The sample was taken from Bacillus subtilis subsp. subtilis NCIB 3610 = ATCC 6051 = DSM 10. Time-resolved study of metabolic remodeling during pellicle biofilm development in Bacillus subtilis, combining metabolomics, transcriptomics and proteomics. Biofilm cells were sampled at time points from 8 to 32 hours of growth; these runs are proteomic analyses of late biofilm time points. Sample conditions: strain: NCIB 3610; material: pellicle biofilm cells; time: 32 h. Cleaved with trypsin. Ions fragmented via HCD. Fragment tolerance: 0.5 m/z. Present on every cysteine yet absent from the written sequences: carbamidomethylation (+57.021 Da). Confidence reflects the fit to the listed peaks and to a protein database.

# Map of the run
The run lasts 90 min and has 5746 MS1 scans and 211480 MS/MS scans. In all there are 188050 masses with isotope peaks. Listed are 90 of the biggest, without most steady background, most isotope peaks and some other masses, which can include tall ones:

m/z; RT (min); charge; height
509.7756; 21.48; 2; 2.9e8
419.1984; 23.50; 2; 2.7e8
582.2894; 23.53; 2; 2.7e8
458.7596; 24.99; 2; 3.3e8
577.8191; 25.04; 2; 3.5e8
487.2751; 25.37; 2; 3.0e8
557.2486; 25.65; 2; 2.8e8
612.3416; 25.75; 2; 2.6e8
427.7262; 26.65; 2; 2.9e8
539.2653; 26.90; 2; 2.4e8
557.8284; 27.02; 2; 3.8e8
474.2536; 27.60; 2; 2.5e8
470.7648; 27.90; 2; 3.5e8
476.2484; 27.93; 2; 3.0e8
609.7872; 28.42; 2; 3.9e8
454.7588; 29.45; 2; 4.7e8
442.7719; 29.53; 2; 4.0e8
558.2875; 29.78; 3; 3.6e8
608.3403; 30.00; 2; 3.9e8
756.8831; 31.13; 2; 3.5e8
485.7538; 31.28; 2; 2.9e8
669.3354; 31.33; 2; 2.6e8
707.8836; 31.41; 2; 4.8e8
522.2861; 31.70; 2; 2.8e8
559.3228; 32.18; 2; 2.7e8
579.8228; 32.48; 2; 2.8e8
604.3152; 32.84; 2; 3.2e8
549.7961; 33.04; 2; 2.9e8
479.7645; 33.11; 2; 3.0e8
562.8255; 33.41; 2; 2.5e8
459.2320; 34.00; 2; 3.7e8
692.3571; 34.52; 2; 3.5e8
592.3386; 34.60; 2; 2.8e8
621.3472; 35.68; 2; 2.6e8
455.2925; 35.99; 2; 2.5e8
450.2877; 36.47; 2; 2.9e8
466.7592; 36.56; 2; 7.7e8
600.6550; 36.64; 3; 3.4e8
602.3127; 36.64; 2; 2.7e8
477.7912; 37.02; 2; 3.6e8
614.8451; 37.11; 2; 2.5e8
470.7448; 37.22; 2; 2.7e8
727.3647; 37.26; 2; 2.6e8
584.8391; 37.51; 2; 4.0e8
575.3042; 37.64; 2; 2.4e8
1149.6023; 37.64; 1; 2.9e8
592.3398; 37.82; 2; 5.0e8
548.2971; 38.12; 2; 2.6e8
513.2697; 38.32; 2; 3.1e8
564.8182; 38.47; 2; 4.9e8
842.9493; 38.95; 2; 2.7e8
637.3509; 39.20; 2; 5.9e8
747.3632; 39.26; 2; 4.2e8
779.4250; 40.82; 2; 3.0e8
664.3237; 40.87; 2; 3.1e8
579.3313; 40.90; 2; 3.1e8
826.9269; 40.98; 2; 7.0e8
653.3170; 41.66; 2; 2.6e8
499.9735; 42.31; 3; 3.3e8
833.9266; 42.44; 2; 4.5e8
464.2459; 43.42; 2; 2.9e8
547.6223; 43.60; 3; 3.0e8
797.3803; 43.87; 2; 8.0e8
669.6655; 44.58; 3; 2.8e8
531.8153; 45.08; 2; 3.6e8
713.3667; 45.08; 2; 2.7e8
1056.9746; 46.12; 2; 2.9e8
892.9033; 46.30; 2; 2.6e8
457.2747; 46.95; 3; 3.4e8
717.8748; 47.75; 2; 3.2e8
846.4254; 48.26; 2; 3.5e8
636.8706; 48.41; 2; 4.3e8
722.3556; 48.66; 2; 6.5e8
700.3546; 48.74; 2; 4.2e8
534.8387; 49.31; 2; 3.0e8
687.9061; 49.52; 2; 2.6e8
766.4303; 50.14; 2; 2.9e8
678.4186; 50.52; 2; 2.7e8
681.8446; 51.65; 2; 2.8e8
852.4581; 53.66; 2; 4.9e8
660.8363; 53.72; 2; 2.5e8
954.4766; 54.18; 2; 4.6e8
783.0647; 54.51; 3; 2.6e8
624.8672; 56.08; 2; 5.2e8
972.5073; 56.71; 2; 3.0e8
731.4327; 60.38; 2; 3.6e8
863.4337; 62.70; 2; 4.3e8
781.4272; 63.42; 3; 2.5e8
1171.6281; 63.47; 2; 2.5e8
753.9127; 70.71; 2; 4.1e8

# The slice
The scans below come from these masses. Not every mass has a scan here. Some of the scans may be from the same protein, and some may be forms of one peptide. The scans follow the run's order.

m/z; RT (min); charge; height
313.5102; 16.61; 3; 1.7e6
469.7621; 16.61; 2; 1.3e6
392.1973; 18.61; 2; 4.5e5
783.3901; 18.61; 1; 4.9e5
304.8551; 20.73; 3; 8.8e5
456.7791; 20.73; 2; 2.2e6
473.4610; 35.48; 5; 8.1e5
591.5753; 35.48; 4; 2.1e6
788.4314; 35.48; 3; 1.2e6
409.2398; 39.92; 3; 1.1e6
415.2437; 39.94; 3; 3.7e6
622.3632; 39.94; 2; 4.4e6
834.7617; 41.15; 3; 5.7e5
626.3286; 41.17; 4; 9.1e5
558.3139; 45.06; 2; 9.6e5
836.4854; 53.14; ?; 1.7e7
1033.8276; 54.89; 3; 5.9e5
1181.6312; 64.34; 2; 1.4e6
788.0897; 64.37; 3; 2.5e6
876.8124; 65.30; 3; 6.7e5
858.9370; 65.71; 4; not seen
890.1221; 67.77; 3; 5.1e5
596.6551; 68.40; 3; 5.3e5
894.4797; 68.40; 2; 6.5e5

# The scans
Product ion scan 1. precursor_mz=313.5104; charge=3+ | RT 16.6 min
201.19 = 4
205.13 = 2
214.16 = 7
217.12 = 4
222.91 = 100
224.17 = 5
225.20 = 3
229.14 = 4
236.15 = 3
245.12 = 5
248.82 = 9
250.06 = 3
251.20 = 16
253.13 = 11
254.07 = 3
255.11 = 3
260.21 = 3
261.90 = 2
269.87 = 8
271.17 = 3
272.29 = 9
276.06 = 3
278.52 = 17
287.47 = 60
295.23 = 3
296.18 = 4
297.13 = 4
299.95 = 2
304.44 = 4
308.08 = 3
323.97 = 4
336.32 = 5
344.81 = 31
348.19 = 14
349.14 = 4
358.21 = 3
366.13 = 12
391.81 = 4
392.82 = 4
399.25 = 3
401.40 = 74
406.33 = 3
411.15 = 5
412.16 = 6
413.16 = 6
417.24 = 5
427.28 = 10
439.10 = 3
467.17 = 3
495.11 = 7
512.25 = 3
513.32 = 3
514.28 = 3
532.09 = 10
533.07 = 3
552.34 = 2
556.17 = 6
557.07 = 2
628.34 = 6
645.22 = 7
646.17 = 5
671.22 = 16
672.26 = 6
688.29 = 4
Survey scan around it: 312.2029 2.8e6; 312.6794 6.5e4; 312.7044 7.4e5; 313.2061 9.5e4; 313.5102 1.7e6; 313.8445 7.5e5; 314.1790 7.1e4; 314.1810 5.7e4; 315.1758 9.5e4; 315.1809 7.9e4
Best hit: HIDELRR
Conf.: 0.98
Ion assignments: [(222.91, "y3^2+ or a2"), (251.20, "b2"), (287.47, "y4^2+"), (344.81, "y5^2+"), (348.19, "b3-H2O"), (366.13, "b3"), (401.40, "y6^2+"), (427.28, "y3-NH3"), (495.11, "b4"), (671.22, "y5-NH3"), (672.26, "y5-NH3 13C"), (688.29, "y5")]

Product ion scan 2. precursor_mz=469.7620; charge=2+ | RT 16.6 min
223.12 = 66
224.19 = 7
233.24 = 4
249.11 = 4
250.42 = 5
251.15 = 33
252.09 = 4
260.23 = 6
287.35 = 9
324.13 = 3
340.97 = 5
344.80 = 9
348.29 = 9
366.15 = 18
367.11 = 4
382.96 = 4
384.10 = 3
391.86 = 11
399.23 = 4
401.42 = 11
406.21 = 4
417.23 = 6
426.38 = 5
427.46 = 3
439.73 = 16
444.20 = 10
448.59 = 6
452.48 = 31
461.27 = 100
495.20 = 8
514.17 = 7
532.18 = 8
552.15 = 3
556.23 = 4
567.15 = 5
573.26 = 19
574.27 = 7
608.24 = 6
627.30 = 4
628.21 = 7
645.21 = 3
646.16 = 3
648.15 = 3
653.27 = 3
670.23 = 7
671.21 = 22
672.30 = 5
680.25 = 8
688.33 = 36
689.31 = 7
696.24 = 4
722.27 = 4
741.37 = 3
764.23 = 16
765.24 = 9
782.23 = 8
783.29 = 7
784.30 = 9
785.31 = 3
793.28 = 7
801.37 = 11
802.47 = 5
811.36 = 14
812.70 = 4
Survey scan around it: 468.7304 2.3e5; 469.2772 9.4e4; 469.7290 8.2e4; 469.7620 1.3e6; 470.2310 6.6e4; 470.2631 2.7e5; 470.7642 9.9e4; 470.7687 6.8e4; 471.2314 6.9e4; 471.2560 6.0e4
Same neutral mass as scan 1, at another charge and at about the same time. Shared peaks include scan 1's b2, b3, b4, y4^2+, y5, y5^2+ and y6^2+.
Best hit: HIDELRR
Conf.: 0.99
Ion assignments: [(223.12, "a2"), (251.15, "b2"), (287.35, "y4^2+"), (344.80, "y5^2+"), (366.15, "b3"), (367.11, "b3 13C"), (401.42, "y6^2+"), (444.20, "y3"), (495.20, "b4"), (556.23, "y4-NH3"), (573.26, "y4"), (574.27, "y4 13C"), (608.24, "b5"), (670.23, "y5-H2O"), (671.21, "y5-NH3"), (672.30, "y5-NH3 13C"), (688.33, "y5"), (689.31, "y5 13C"), (764.23, "b6"), (765.24, "b6 13C"), (784.30, "y6-NH3"), (785.31, "y6-NH3 13C"), (801.37, "y6"), (802.47, "y6 13C")]

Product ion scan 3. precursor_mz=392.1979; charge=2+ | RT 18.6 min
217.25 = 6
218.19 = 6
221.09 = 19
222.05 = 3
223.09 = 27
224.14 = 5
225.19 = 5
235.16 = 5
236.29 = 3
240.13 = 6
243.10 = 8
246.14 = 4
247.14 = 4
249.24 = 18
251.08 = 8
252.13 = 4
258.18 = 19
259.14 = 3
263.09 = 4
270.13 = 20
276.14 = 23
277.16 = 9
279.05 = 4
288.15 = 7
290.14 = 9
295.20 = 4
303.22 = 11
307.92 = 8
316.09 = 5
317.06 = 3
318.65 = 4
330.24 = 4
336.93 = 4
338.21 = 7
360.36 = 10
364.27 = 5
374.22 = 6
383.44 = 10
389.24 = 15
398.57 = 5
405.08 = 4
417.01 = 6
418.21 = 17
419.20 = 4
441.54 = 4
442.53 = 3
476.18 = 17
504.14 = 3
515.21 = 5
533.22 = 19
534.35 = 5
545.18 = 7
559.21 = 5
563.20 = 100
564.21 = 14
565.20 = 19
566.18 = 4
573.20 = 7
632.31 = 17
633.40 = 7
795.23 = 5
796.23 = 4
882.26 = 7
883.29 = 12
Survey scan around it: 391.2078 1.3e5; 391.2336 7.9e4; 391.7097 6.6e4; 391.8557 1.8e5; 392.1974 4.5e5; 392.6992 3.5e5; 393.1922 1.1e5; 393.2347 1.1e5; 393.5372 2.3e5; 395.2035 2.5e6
Best hit: GYSSLEK
Conf.: 0.95
Ion assignments: [(221.09, "b2"), (258.18, "y2-H2O"), (276.14, "y2"), (290.14, "b3-H2O"), (383.44, "parent-H2O^2+"), (389.24, "y3"), (476.18, "y4"), (545.18, "y5-H2O"), (563.20, "y5"), (564.21, "y5 13C")]

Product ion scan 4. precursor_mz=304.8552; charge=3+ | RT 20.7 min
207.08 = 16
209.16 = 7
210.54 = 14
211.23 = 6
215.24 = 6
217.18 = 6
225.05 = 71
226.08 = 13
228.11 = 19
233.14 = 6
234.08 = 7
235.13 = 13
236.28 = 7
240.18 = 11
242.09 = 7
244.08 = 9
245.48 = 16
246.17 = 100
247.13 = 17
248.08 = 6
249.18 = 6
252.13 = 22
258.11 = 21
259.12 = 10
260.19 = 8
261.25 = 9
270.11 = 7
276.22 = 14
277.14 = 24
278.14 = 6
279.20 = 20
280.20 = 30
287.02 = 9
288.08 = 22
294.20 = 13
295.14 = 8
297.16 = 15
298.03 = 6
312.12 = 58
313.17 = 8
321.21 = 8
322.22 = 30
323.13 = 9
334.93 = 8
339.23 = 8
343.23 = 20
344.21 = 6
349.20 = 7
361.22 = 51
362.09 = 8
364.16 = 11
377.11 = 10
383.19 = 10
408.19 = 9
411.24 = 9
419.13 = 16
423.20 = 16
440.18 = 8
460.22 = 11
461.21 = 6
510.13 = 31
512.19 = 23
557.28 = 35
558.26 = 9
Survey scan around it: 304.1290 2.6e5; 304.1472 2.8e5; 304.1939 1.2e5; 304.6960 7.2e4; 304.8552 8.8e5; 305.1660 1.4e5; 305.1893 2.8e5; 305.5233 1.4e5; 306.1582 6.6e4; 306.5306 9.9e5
Best hit: NLKPVDVK
Conf.: 0.98
Ion assignments: [(228.11, "b2 or y2-H2O"), (246.17, "y2"), (279.20, "y5^2+"), (343.23, "y6^2+ or y3-H2O"), (361.22, "y3"), (362.09, "y3 13C"), (460.22, "y4"), (557.28, "y5"), (558.26, "y5 13C")]

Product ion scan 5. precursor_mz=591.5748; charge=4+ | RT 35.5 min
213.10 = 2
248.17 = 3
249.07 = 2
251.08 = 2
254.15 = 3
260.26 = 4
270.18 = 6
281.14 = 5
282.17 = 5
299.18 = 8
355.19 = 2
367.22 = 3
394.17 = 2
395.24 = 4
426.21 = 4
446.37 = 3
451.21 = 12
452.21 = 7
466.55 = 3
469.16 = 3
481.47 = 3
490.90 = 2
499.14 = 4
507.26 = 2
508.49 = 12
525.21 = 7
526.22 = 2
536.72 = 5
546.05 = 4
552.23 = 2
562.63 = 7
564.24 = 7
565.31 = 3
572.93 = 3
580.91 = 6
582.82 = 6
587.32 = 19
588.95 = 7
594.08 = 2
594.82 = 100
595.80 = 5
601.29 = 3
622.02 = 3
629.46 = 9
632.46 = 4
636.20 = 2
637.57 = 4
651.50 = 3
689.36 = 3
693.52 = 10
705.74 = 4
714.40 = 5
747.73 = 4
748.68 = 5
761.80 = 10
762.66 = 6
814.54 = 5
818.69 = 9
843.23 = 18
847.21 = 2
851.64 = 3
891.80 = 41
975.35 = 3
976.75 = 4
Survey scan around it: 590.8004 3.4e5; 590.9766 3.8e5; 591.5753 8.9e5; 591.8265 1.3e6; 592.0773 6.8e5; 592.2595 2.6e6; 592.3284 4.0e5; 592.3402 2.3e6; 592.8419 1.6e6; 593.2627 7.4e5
Best hit: QAVIGLPGGCHLGPRPIDQHIK
Conf.: 0.99
Ion assignments: [(260.26, "y2"), (299.18, "b3"), (451.21, "b5-H2O"), (469.16, "b5"), (508.49, "y4-NH3"), (525.21, "y4"), (526.22, "y4 13C"), (587.32, "parent-H2O^4+"), (594.82, "y16^3+"), (637.57, "y11^2+"), (814.54, "y14^2+"), (843.23, "y15^2+"), (891.80, "y16^2+")]

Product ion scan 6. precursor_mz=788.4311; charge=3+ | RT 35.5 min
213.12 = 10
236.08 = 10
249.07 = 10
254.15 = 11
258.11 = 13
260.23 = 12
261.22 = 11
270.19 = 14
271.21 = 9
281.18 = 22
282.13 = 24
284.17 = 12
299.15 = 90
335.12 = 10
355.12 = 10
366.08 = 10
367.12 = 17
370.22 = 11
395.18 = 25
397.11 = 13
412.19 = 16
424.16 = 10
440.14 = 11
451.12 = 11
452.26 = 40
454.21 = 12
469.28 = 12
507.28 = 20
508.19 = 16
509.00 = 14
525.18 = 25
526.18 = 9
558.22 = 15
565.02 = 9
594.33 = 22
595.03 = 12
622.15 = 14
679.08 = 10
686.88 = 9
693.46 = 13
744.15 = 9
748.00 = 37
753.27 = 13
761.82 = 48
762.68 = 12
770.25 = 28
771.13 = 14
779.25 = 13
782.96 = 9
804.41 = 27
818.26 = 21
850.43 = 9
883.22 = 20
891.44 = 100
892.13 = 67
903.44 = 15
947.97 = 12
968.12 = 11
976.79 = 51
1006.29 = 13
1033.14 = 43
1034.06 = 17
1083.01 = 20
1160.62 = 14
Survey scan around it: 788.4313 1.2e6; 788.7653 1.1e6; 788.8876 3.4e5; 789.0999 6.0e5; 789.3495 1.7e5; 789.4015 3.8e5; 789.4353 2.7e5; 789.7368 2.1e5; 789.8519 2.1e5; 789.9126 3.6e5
Same neutral mass as scan 5, at another charge and at about the same time. Shared peaks include scan 5's b3, b5, y2, y4 and y16^2+.
Best hit: QAVIGLPGGCHLGPRPIDQHIK
Conf.: 0.99
Ion assignments: [(260.23, "y2"), (281.18, "b3-H2O"), (282.13, "b3-NH3"), (299.15, "b3"), (395.18, "b4-NH3"), (397.11, "y3"), (412.19, "b4"), (451.12, "b5-H2O"), (452.26, "b5-NH3"), (469.28, "b5"), (507.28, "y4-H2O"), (525.18, "y4"), (526.18, "y4 13C"), (753.27, "y6"), (850.43, "y7"), (891.44, "y16^2+"), (947.97, "y17^2+"), (976.79, "y18^2+"), (1033.14, "y19^2+"), (1083.01, "y20^2+"), (1160.62, "y10")]

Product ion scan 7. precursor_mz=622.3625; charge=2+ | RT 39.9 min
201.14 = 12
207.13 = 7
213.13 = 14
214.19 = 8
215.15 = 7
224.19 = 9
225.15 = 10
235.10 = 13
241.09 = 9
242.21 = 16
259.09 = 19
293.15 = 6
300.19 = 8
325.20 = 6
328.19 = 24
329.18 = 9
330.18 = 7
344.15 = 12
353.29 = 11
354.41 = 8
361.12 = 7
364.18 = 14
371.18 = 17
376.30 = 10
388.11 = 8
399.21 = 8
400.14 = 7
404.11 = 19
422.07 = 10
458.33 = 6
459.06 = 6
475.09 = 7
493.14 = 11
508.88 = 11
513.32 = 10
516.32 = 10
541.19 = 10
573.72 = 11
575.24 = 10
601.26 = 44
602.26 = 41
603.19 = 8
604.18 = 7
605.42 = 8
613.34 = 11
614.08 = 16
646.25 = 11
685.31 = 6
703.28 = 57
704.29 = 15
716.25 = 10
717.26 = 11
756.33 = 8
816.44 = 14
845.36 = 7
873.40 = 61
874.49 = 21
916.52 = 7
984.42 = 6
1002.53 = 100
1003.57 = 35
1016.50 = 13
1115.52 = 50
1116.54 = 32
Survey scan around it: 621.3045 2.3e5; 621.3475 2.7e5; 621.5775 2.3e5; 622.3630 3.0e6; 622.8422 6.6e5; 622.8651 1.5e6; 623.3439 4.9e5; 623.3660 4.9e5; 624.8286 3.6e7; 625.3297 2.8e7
Best hit: KLEGLGATIWR
Conf.: 0.99
Ion assignments: [(224.19, "b2-H2O"), (225.15, "b2-NH3"), (242.21, "b2"), (344.15, "y2-NH3"), (353.29, "b3-H2O"), (361.12, "y2"), (371.18, "b3"), (541.19, "b5"), (575.24, "y4"), (613.34, "parent-H2O^2+"), (646.25, "y5"), (685.31, "y6-H2O"), (703.28, "y6"), (704.29, "y6 13C"), (816.44, "y7"), (873.40, "y8"), (874.49, "y8 13C"), (984.42, "y9-H2O"), (1002.53, "y9"), (1003.57, "y9 13C"), (1115.52, "y10"), (1116.54, "y10 13C")]

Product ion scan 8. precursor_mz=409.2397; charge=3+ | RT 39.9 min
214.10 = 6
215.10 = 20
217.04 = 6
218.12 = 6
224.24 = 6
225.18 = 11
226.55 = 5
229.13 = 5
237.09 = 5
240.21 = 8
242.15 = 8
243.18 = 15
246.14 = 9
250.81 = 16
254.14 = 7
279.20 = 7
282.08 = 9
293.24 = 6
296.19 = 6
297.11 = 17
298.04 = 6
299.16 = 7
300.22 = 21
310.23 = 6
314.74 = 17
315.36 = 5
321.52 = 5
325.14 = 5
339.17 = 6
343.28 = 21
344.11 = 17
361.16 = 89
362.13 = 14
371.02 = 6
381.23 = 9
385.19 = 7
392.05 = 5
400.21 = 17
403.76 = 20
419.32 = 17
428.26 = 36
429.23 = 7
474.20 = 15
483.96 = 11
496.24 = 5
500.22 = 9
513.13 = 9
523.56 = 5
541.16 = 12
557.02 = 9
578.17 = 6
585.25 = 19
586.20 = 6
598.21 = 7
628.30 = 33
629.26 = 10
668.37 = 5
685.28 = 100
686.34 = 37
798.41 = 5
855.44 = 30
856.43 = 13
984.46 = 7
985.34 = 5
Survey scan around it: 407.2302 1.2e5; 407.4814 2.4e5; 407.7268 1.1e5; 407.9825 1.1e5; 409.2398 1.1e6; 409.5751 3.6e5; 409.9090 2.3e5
Against scan 7, the neutral mass is about 18.01 Da lighter. Shared peaks include that scan's b2 and y2. Shifted by that mass: that scan's y5 to 628.30, y6 to 685.28, y7 to 798.41, y8 to 855.44, y9 to 984.46.
Best hit: KLEGLGAT[Dehydrated]IWR
Conf.: 0.90
Ion assignments: [(214.10, "a2"), (215.10, "b4^2+"), (225.18, "b2-NH3"), (242.15, "b2"), (279.20, "y4^2+"), (314.74, "y5^2+"), (343.28, "y6^2+ or a3"), (361.16, "y2"), (362.13, "y2 13C"), (400.21, "a4 or y7^2+"), (419.32, "y8-H2O^2+"), (428.26, "y8^2+ or b4"), (474.20, "y3"), (598.21, "b6"), (628.30, "y5"), (629.26, "y5 13C"), (685.28, "y6"), (686.34, "y6 13C"), (798.41, "y7"), (855.44, "y8"), (856.43, "y8 13C"), (984.46, "y9"), (985.34, "y9 13C")]

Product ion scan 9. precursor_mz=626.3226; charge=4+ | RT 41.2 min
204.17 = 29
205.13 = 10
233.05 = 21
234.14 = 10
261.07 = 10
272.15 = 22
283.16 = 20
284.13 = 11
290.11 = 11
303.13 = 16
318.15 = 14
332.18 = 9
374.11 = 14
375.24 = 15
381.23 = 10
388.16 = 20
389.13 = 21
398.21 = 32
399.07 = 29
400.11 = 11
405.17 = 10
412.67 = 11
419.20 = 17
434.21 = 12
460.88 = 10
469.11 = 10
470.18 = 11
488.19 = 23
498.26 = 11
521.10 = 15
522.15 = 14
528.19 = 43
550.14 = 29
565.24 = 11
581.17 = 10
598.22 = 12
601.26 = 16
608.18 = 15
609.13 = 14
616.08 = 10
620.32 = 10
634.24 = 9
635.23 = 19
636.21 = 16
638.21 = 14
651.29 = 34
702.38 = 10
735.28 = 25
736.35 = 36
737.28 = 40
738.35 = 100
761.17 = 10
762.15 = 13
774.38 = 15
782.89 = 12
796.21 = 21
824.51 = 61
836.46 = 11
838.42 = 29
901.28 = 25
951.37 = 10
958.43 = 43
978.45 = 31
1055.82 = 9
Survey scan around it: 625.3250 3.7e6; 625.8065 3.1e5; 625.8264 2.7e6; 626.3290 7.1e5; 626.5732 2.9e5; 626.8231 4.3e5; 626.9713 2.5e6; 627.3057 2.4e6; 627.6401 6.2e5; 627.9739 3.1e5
Best hit: LREMGYHIETSDDQLLIVGGQK
Conf.: 0.99
Ion assignments: [(332.18, "y3"), (381.23, "b3-H2O"), (389.13, "y4"), (470.18, "y5-H2O"), (488.19, "y5"), (565.24, "b9^2+"), (601.26, "y6"), (774.38, "b13^2+"), (838.42, "b14^2+"), (951.37, "b16^2+"), (958.43, "y17^2+")]

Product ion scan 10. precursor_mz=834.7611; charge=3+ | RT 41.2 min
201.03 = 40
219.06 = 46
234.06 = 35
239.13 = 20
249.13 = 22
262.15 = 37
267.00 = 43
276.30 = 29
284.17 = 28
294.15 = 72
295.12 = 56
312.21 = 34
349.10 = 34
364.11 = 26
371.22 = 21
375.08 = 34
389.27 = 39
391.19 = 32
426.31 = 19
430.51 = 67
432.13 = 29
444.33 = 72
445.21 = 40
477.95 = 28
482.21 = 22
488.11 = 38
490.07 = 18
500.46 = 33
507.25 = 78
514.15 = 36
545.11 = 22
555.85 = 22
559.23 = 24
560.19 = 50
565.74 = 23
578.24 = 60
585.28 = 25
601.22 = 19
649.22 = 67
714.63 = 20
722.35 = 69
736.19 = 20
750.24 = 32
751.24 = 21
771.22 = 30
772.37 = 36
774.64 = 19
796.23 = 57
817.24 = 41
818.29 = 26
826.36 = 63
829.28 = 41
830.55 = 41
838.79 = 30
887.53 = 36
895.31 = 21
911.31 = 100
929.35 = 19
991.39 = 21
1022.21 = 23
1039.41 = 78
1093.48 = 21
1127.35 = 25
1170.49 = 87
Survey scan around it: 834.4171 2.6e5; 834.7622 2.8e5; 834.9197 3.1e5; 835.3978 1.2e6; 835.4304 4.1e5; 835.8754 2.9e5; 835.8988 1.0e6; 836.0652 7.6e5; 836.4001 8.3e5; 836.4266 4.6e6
Same neutral mass as scan 9, at another charge and at about the same time. Shared peaks include that scan's b13^2+, b14^2+, y4, y5 and y6.
Best hit: LREMGYHIETSDDQLLIVGGQK
Conf.: 0.99
Ion assignments: [(294.15, "b5^2+"), (371.22, "a3 or y4-H2O"), (389.27, "y4"), (444.33, "b7^2+"), (488.11, "y5"), (559.23, "a5 or b14^3+"), (565.74, "b9^2+"), (601.22, "y6"), (714.63, "y7"), (750.24, "b6"), (774.64, "b13^2+"), (838.79, "b14^2+"), (887.53, "b7"), (895.31, "b15^2+")]

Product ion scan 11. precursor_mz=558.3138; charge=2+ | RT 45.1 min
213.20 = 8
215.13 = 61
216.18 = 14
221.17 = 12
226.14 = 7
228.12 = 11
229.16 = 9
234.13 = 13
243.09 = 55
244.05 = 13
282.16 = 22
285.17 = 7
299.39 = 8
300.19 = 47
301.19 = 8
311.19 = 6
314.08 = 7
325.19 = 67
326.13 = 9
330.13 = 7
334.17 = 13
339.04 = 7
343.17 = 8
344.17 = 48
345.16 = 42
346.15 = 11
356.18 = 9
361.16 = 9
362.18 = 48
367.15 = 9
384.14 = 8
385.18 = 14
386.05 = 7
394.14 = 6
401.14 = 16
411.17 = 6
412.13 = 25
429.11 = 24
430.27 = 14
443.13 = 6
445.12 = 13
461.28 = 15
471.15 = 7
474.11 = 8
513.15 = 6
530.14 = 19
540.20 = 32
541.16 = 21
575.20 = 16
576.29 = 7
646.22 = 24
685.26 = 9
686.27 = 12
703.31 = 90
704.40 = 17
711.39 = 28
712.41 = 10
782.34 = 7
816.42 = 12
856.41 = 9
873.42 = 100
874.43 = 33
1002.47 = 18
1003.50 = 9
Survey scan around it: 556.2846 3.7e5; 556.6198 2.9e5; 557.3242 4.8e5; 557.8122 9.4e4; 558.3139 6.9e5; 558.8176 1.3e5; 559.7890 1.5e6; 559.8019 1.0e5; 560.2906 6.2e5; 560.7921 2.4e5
Against scan 7, this peptide measures about 128.10 Da lighter. Recurring here: that scan's y2, y4, y5, y6, y7, y8 and y9. Shifted by that mass: scan 7's b3 to 243.09 (b2 here).
Best hit: LEGLGATIWR
Conf.: 0.99
Ion assignments: [(215.13, "a2"), (243.09, "b2"), (282.16, "b3-H2O"), (300.19, "b3"), (361.16, "y2"), (385.18, "a4"), (474.11, "y3"), (513.15, "a6"), (575.20, "y4"), (576.29, "y4 13C"), (646.22, "y5"), (685.26, "y6-H2O"), (686.27, "y6-NH3"), (703.31, "y6"), (704.40, "y6 13C"), (816.42, "y7"), (856.41, "y8-NH3"), (873.42, "y8"), (874.43, "y8 13C"), (1002.47, "y9"), (1003.50, "y9 13C")]

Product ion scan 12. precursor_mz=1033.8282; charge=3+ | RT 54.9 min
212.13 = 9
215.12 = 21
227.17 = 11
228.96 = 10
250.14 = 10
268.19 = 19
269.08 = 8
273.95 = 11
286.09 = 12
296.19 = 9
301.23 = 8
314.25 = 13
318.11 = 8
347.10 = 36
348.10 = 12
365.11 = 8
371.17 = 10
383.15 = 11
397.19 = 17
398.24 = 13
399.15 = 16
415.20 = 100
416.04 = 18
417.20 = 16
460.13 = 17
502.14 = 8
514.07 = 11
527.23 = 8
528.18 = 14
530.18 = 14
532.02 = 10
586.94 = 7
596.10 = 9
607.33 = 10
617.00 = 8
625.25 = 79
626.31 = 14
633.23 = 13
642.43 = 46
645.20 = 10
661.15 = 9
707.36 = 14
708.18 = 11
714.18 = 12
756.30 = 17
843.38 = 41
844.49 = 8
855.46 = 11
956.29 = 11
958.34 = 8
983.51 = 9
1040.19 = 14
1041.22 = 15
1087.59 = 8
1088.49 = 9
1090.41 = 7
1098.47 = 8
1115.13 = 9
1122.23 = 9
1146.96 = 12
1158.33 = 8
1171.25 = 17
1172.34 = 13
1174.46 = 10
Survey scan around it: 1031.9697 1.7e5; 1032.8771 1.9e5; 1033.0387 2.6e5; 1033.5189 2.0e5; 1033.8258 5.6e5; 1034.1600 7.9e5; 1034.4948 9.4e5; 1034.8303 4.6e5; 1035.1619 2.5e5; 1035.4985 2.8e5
Best hit: EIGGNVHFENGEMVVDPTSMISMPLPNGK
Conf.: 0.90
Ion assignments: [(215.12, "a2"), (318.11, "y3"), (397.19, "y4-H2O"), (415.20, "y4"), (416.04, "y4 13C"), (528.18, "y5"), (607.33, "y6-H2O"), (625.25, "y6"), (626.31, "y6 13C"), (642.43, "b12^2+"), (707.36, "b7"), (756.30, "y7"), (843.38, "y8"), (844.49, "y8 13C"), (855.46, "b16-H2O^2+"), (983.51, "b9"), (1087.59, "y10"), (1174.46, "y11")]

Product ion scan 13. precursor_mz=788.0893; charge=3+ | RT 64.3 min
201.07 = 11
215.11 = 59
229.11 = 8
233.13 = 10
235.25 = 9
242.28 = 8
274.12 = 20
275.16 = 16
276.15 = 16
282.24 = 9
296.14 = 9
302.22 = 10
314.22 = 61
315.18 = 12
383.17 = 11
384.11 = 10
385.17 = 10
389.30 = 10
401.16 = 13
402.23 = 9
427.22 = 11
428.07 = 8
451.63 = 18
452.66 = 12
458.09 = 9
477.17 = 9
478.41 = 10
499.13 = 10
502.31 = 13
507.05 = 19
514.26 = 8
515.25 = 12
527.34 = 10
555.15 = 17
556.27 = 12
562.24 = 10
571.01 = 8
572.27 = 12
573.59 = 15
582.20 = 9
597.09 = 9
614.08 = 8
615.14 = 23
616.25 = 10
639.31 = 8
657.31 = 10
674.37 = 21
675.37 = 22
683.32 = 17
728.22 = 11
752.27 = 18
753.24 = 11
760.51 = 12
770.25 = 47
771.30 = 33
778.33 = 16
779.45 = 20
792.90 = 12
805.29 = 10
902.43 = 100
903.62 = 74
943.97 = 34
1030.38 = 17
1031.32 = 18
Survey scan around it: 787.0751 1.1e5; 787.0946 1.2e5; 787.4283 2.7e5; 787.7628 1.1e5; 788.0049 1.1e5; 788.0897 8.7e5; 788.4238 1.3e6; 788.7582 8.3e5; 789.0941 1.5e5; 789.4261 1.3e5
Best hit: TLVYPGFPTDLQQPMTALLTR
Conf.: 0.99
Ion assignments: [(215.11, "b2"), (276.15, "y2"), (296.14, "b3-H2O"), (314.22, "b3"), (389.30, "y3"), (477.17, "b4"), (502.31, "y4"), (674.37, "y6"), (770.25, "b14-H2O^2+"), (778.33, "b7"), (779.45, "b14^2+"), (792.90, "y14^2+"), (805.29, "y7"), (902.43, "y8"), (903.62, "y8 13C"), (943.97, "y17^2+")]

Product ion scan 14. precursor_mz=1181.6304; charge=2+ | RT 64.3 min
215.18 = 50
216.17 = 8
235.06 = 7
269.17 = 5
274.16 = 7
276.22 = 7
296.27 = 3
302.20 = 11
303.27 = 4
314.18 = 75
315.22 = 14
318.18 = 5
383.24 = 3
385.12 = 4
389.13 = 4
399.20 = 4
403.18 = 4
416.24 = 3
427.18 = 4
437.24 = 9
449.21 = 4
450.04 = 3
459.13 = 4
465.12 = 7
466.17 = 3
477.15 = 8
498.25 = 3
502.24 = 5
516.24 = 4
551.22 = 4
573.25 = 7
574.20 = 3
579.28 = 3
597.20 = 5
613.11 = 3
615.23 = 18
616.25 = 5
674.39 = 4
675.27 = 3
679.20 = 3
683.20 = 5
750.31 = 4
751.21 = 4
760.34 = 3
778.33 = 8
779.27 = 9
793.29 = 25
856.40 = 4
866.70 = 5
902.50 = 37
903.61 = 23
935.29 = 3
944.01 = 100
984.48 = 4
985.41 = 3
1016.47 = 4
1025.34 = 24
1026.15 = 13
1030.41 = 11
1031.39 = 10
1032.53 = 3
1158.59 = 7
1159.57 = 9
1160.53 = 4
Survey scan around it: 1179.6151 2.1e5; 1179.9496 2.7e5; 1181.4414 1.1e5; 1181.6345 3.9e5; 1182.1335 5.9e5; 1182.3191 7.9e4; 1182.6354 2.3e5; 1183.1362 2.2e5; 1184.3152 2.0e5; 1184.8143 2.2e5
Same neutral mass as scan 13, at another charge and at about the same time. Shared peaks include that scan's b4, b7, y2, y3, y4, y6, y8 and y14^2+.
Best hit: TLVYPGFPTDLQQPMTALLTR
Conf.: 0.99
Ion assignments: [(215.18, "b2"), (276.22, "y2"), (296.27, "b3-H2O"), (314.18, "b3"), (389.13, "y3"), (449.21, "a4"), (459.13, "b4-H2O"), (477.15, "b4"), (502.24, "y4"), (573.25, "y5"), (674.39, "y6"), (750.31, "a7"), (760.34, "b7-H2O"), (778.33, "b7"), (793.29, "y14^2+"), (902.50, "y8"), (903.61, "y8 13C"), (1025.34, "y18^2+"), (1030.41, "y9"), (1158.59, "y10")]

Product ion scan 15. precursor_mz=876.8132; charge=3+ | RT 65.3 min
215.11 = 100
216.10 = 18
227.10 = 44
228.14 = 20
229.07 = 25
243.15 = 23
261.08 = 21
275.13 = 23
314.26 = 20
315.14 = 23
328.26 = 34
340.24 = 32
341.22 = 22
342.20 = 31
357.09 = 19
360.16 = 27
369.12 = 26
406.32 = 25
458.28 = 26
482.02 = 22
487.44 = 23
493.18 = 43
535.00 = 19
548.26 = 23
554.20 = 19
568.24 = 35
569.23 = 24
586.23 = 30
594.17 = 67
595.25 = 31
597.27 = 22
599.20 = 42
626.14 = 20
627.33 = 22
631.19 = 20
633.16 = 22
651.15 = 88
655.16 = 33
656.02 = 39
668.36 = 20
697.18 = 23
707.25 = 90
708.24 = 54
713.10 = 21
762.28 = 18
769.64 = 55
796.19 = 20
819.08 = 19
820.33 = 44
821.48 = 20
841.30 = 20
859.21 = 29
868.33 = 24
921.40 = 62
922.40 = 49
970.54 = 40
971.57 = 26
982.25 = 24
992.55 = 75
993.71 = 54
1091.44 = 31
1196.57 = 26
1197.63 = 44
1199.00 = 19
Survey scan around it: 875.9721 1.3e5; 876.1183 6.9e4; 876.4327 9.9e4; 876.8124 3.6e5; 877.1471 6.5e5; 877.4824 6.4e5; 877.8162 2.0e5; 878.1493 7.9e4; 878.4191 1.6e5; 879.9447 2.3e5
Best hit: TIIENAAKEPEIIDVATLLTSMGAK
Conf.: 0.99
Ion assignments: [(215.11, "b2"), (275.13, "y3"), (328.26, "b3"), (406.32, "y4"), (493.18, "y5"), (554.20, "b5-NH3"), (594.17, "y6"), (595.25, "y6 13C"), (655.16, "b12^2+"), (707.25, "y7"), (708.24, "y7 13C"), (769.64, "b14^2+"), (819.08, "b15^2+"), (820.33, "y8"), (821.48, "y8 13C"), (841.30, "b8"), (921.40, "y9"), (970.54, "b9"), (971.57, "b9 13C"), (992.55, "y10"), (993.71, "y10 13C"), (1091.44, "y11"), (1196.57, "b11")]

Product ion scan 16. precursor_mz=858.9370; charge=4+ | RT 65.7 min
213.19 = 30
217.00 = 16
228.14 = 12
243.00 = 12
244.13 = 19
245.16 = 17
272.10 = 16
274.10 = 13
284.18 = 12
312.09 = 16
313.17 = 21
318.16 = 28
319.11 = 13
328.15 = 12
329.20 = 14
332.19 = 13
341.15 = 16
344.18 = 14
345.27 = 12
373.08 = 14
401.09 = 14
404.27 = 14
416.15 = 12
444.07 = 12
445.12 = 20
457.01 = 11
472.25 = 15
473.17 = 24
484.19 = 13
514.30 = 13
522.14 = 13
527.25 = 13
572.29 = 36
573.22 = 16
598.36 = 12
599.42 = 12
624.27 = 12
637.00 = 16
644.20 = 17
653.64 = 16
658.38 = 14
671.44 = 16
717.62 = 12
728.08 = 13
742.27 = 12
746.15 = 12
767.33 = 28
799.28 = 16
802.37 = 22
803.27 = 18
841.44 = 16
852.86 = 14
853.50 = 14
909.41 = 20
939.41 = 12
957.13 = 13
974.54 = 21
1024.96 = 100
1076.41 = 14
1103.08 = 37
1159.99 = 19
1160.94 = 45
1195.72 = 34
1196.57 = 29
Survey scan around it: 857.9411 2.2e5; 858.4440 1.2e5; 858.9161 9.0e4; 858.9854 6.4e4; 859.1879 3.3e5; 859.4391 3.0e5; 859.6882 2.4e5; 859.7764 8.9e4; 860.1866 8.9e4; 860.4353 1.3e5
Best hit: AGACLVVAGLMADGVTEITGLEHIDRGYSSLEK
Conf.: 0.90
Ion assignments: [(473.17, "b5"), (572.29, "b6"), (573.22, "b6 13C"), (671.44, "b7"), (742.27, "b8"), (909.41, "y16^2+"), (939.41, "y8"), (1024.96, "y18^2+"), (1159.99, "y21^2+"), (1195.72, "y22^2+")]

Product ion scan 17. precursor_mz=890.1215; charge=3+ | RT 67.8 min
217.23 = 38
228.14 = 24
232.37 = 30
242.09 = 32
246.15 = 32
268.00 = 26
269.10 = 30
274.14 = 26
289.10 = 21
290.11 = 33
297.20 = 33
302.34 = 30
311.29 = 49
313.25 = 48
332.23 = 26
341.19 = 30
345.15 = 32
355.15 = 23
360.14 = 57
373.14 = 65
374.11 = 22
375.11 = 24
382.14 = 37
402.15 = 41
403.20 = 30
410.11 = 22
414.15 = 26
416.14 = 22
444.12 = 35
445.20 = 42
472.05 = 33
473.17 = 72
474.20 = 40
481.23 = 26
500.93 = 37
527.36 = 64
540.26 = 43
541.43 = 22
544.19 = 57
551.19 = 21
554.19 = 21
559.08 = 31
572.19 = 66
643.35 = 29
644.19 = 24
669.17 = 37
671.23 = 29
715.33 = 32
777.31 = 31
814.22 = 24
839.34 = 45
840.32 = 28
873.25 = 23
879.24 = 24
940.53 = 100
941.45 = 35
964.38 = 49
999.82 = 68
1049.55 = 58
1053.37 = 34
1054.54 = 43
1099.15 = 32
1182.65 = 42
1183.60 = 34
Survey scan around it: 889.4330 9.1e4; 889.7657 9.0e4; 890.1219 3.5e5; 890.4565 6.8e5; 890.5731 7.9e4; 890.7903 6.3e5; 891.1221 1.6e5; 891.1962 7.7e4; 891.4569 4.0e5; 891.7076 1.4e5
Against scan 16, the neutral mass is about 764.38 Da lighter. The peaks in common include scan 16's b5, b6 and b7.
Best hit: AGACLVVAGLMADGVTEITGLEHIDR
Conf.: 0.99
Ion assignments: [(290.11, "y2"), (360.14, "b4"), (473.17, "b5"), (540.26, "y4"), (554.19, "b6-H2O"), (572.19, "b6"), (643.35, "a7 or y18^3+"), (669.17, "y5"), (671.23, "b7"), (839.34, "y7"), (840.32, "y7 13C"), (879.24, "y16^2+"), (940.53, "y8"), (941.45, "y8 13C"), (964.38, "y18^2+"), (999.82, "y19^2+"), (1053.37, "y9"), (1182.65, "y10"), (1183.60, "y10 13C")]

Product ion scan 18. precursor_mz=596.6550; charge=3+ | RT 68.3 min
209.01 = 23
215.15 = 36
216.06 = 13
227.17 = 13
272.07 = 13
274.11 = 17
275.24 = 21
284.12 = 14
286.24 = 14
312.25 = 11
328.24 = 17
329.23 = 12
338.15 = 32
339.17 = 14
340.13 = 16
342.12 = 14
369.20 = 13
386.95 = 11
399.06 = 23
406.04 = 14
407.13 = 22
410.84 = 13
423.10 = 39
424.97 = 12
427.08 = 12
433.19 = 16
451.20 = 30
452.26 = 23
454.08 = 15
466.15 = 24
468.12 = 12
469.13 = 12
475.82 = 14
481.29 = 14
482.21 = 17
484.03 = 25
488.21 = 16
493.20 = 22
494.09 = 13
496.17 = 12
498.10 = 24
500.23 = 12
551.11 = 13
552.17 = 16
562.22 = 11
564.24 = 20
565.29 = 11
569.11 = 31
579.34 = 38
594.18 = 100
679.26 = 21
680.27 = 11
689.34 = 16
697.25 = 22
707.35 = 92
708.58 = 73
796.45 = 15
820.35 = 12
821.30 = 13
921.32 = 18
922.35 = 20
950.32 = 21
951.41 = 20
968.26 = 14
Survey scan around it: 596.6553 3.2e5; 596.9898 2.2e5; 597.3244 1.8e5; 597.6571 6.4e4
Compared with scan 15, the neutral mass is about 840.47 Da lighter. Recurring here: that scan's y3, y4, y5, y6, y7 and y8.
Best hit: EPEIIDVATLLTSMGAK
Conf.: 0.99
Ion assignments: [(209.01, "b2-H2O"), (275.24, "y3"), (338.15, "b3-H2O"), (406.04, "y4"), (410.84, "y8^2+"), (451.20, "b4-H2O"), (493.20, "y5"), (564.24, "b5-H2O"), (594.18, "y6"), (679.26, "b6-H2O"), (680.27, "b6-H2O 13C"), (689.34, "y7-H2O"), (697.25, "b6"), (707.35, "y7"), (796.45, "b7"), (820.35, "y8")]

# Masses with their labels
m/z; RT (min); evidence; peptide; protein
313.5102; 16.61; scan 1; HIDELRR; murAB
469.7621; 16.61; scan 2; HIDELRR; murAB
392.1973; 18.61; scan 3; GYSSLEK; murAB
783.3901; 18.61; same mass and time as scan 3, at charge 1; GYSSLEK; murAB
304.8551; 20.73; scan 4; NLKPVDVK; murAB
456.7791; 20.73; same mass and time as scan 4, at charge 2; NLKPVDVK; murAB
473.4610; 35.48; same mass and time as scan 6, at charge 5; QAVIGLPGGCHLGPRPIDQHIK; murAB
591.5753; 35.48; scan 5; QAVIGLPGGCHLGPRPIDQHIK; murAB
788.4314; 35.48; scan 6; QAVIGLPGGCHLGPRPIDQHIK; murAB
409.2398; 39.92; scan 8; KLEGLGAT[Dehydrated]IWR; murAB
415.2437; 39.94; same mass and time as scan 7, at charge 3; KLEGLGATIWR; murAB
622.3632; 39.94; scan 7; KLEGLGATIWR; murAB
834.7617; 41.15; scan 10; LREMGYHIETSDDQLLIVGGQK; murAB
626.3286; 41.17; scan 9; LREMGYHIETSDDQLLIVGGQK; murAB
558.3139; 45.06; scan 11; LEGLGATIWR; murAB
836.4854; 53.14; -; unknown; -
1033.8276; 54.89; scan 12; EIGGNVHFENGEMVVDPTSMISMPLPNGK; murAB
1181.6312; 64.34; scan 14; TLVYPGFPTDLQQPMTALLTR; murAB
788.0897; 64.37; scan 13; TLVYPGFPTDLQQPMTALLTR; murAB
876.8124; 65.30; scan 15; TIIENAAKEPEIIDVATLLTSMGAK; murAB
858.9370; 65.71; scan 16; AGACLVVAGLMADGVTEITGLEHIDRGYSSLEK; murAB
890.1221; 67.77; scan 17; AGACLVVAGLMADGVTEITGLEHIDR; murAB
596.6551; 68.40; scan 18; EPEIIDVATLLTSMGAK; murAB
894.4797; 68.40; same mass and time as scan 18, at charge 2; EPEIIDVATLLTSMGAK; murAB

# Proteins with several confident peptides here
- Scans 1, 2, 3, 4, 5, 6, 7, 8, 9, 10, 11, 12, 13, 14, 15, 16, 17 and 18: 13 peptides of UDP-N-acetylglucosamine 1-carboxyvinyltransferase 2 (murAB, P19670). These scans cover residues 59-87, 107-128, 180-204, 266-316, 334-340 and 372-415 of its 429 residues.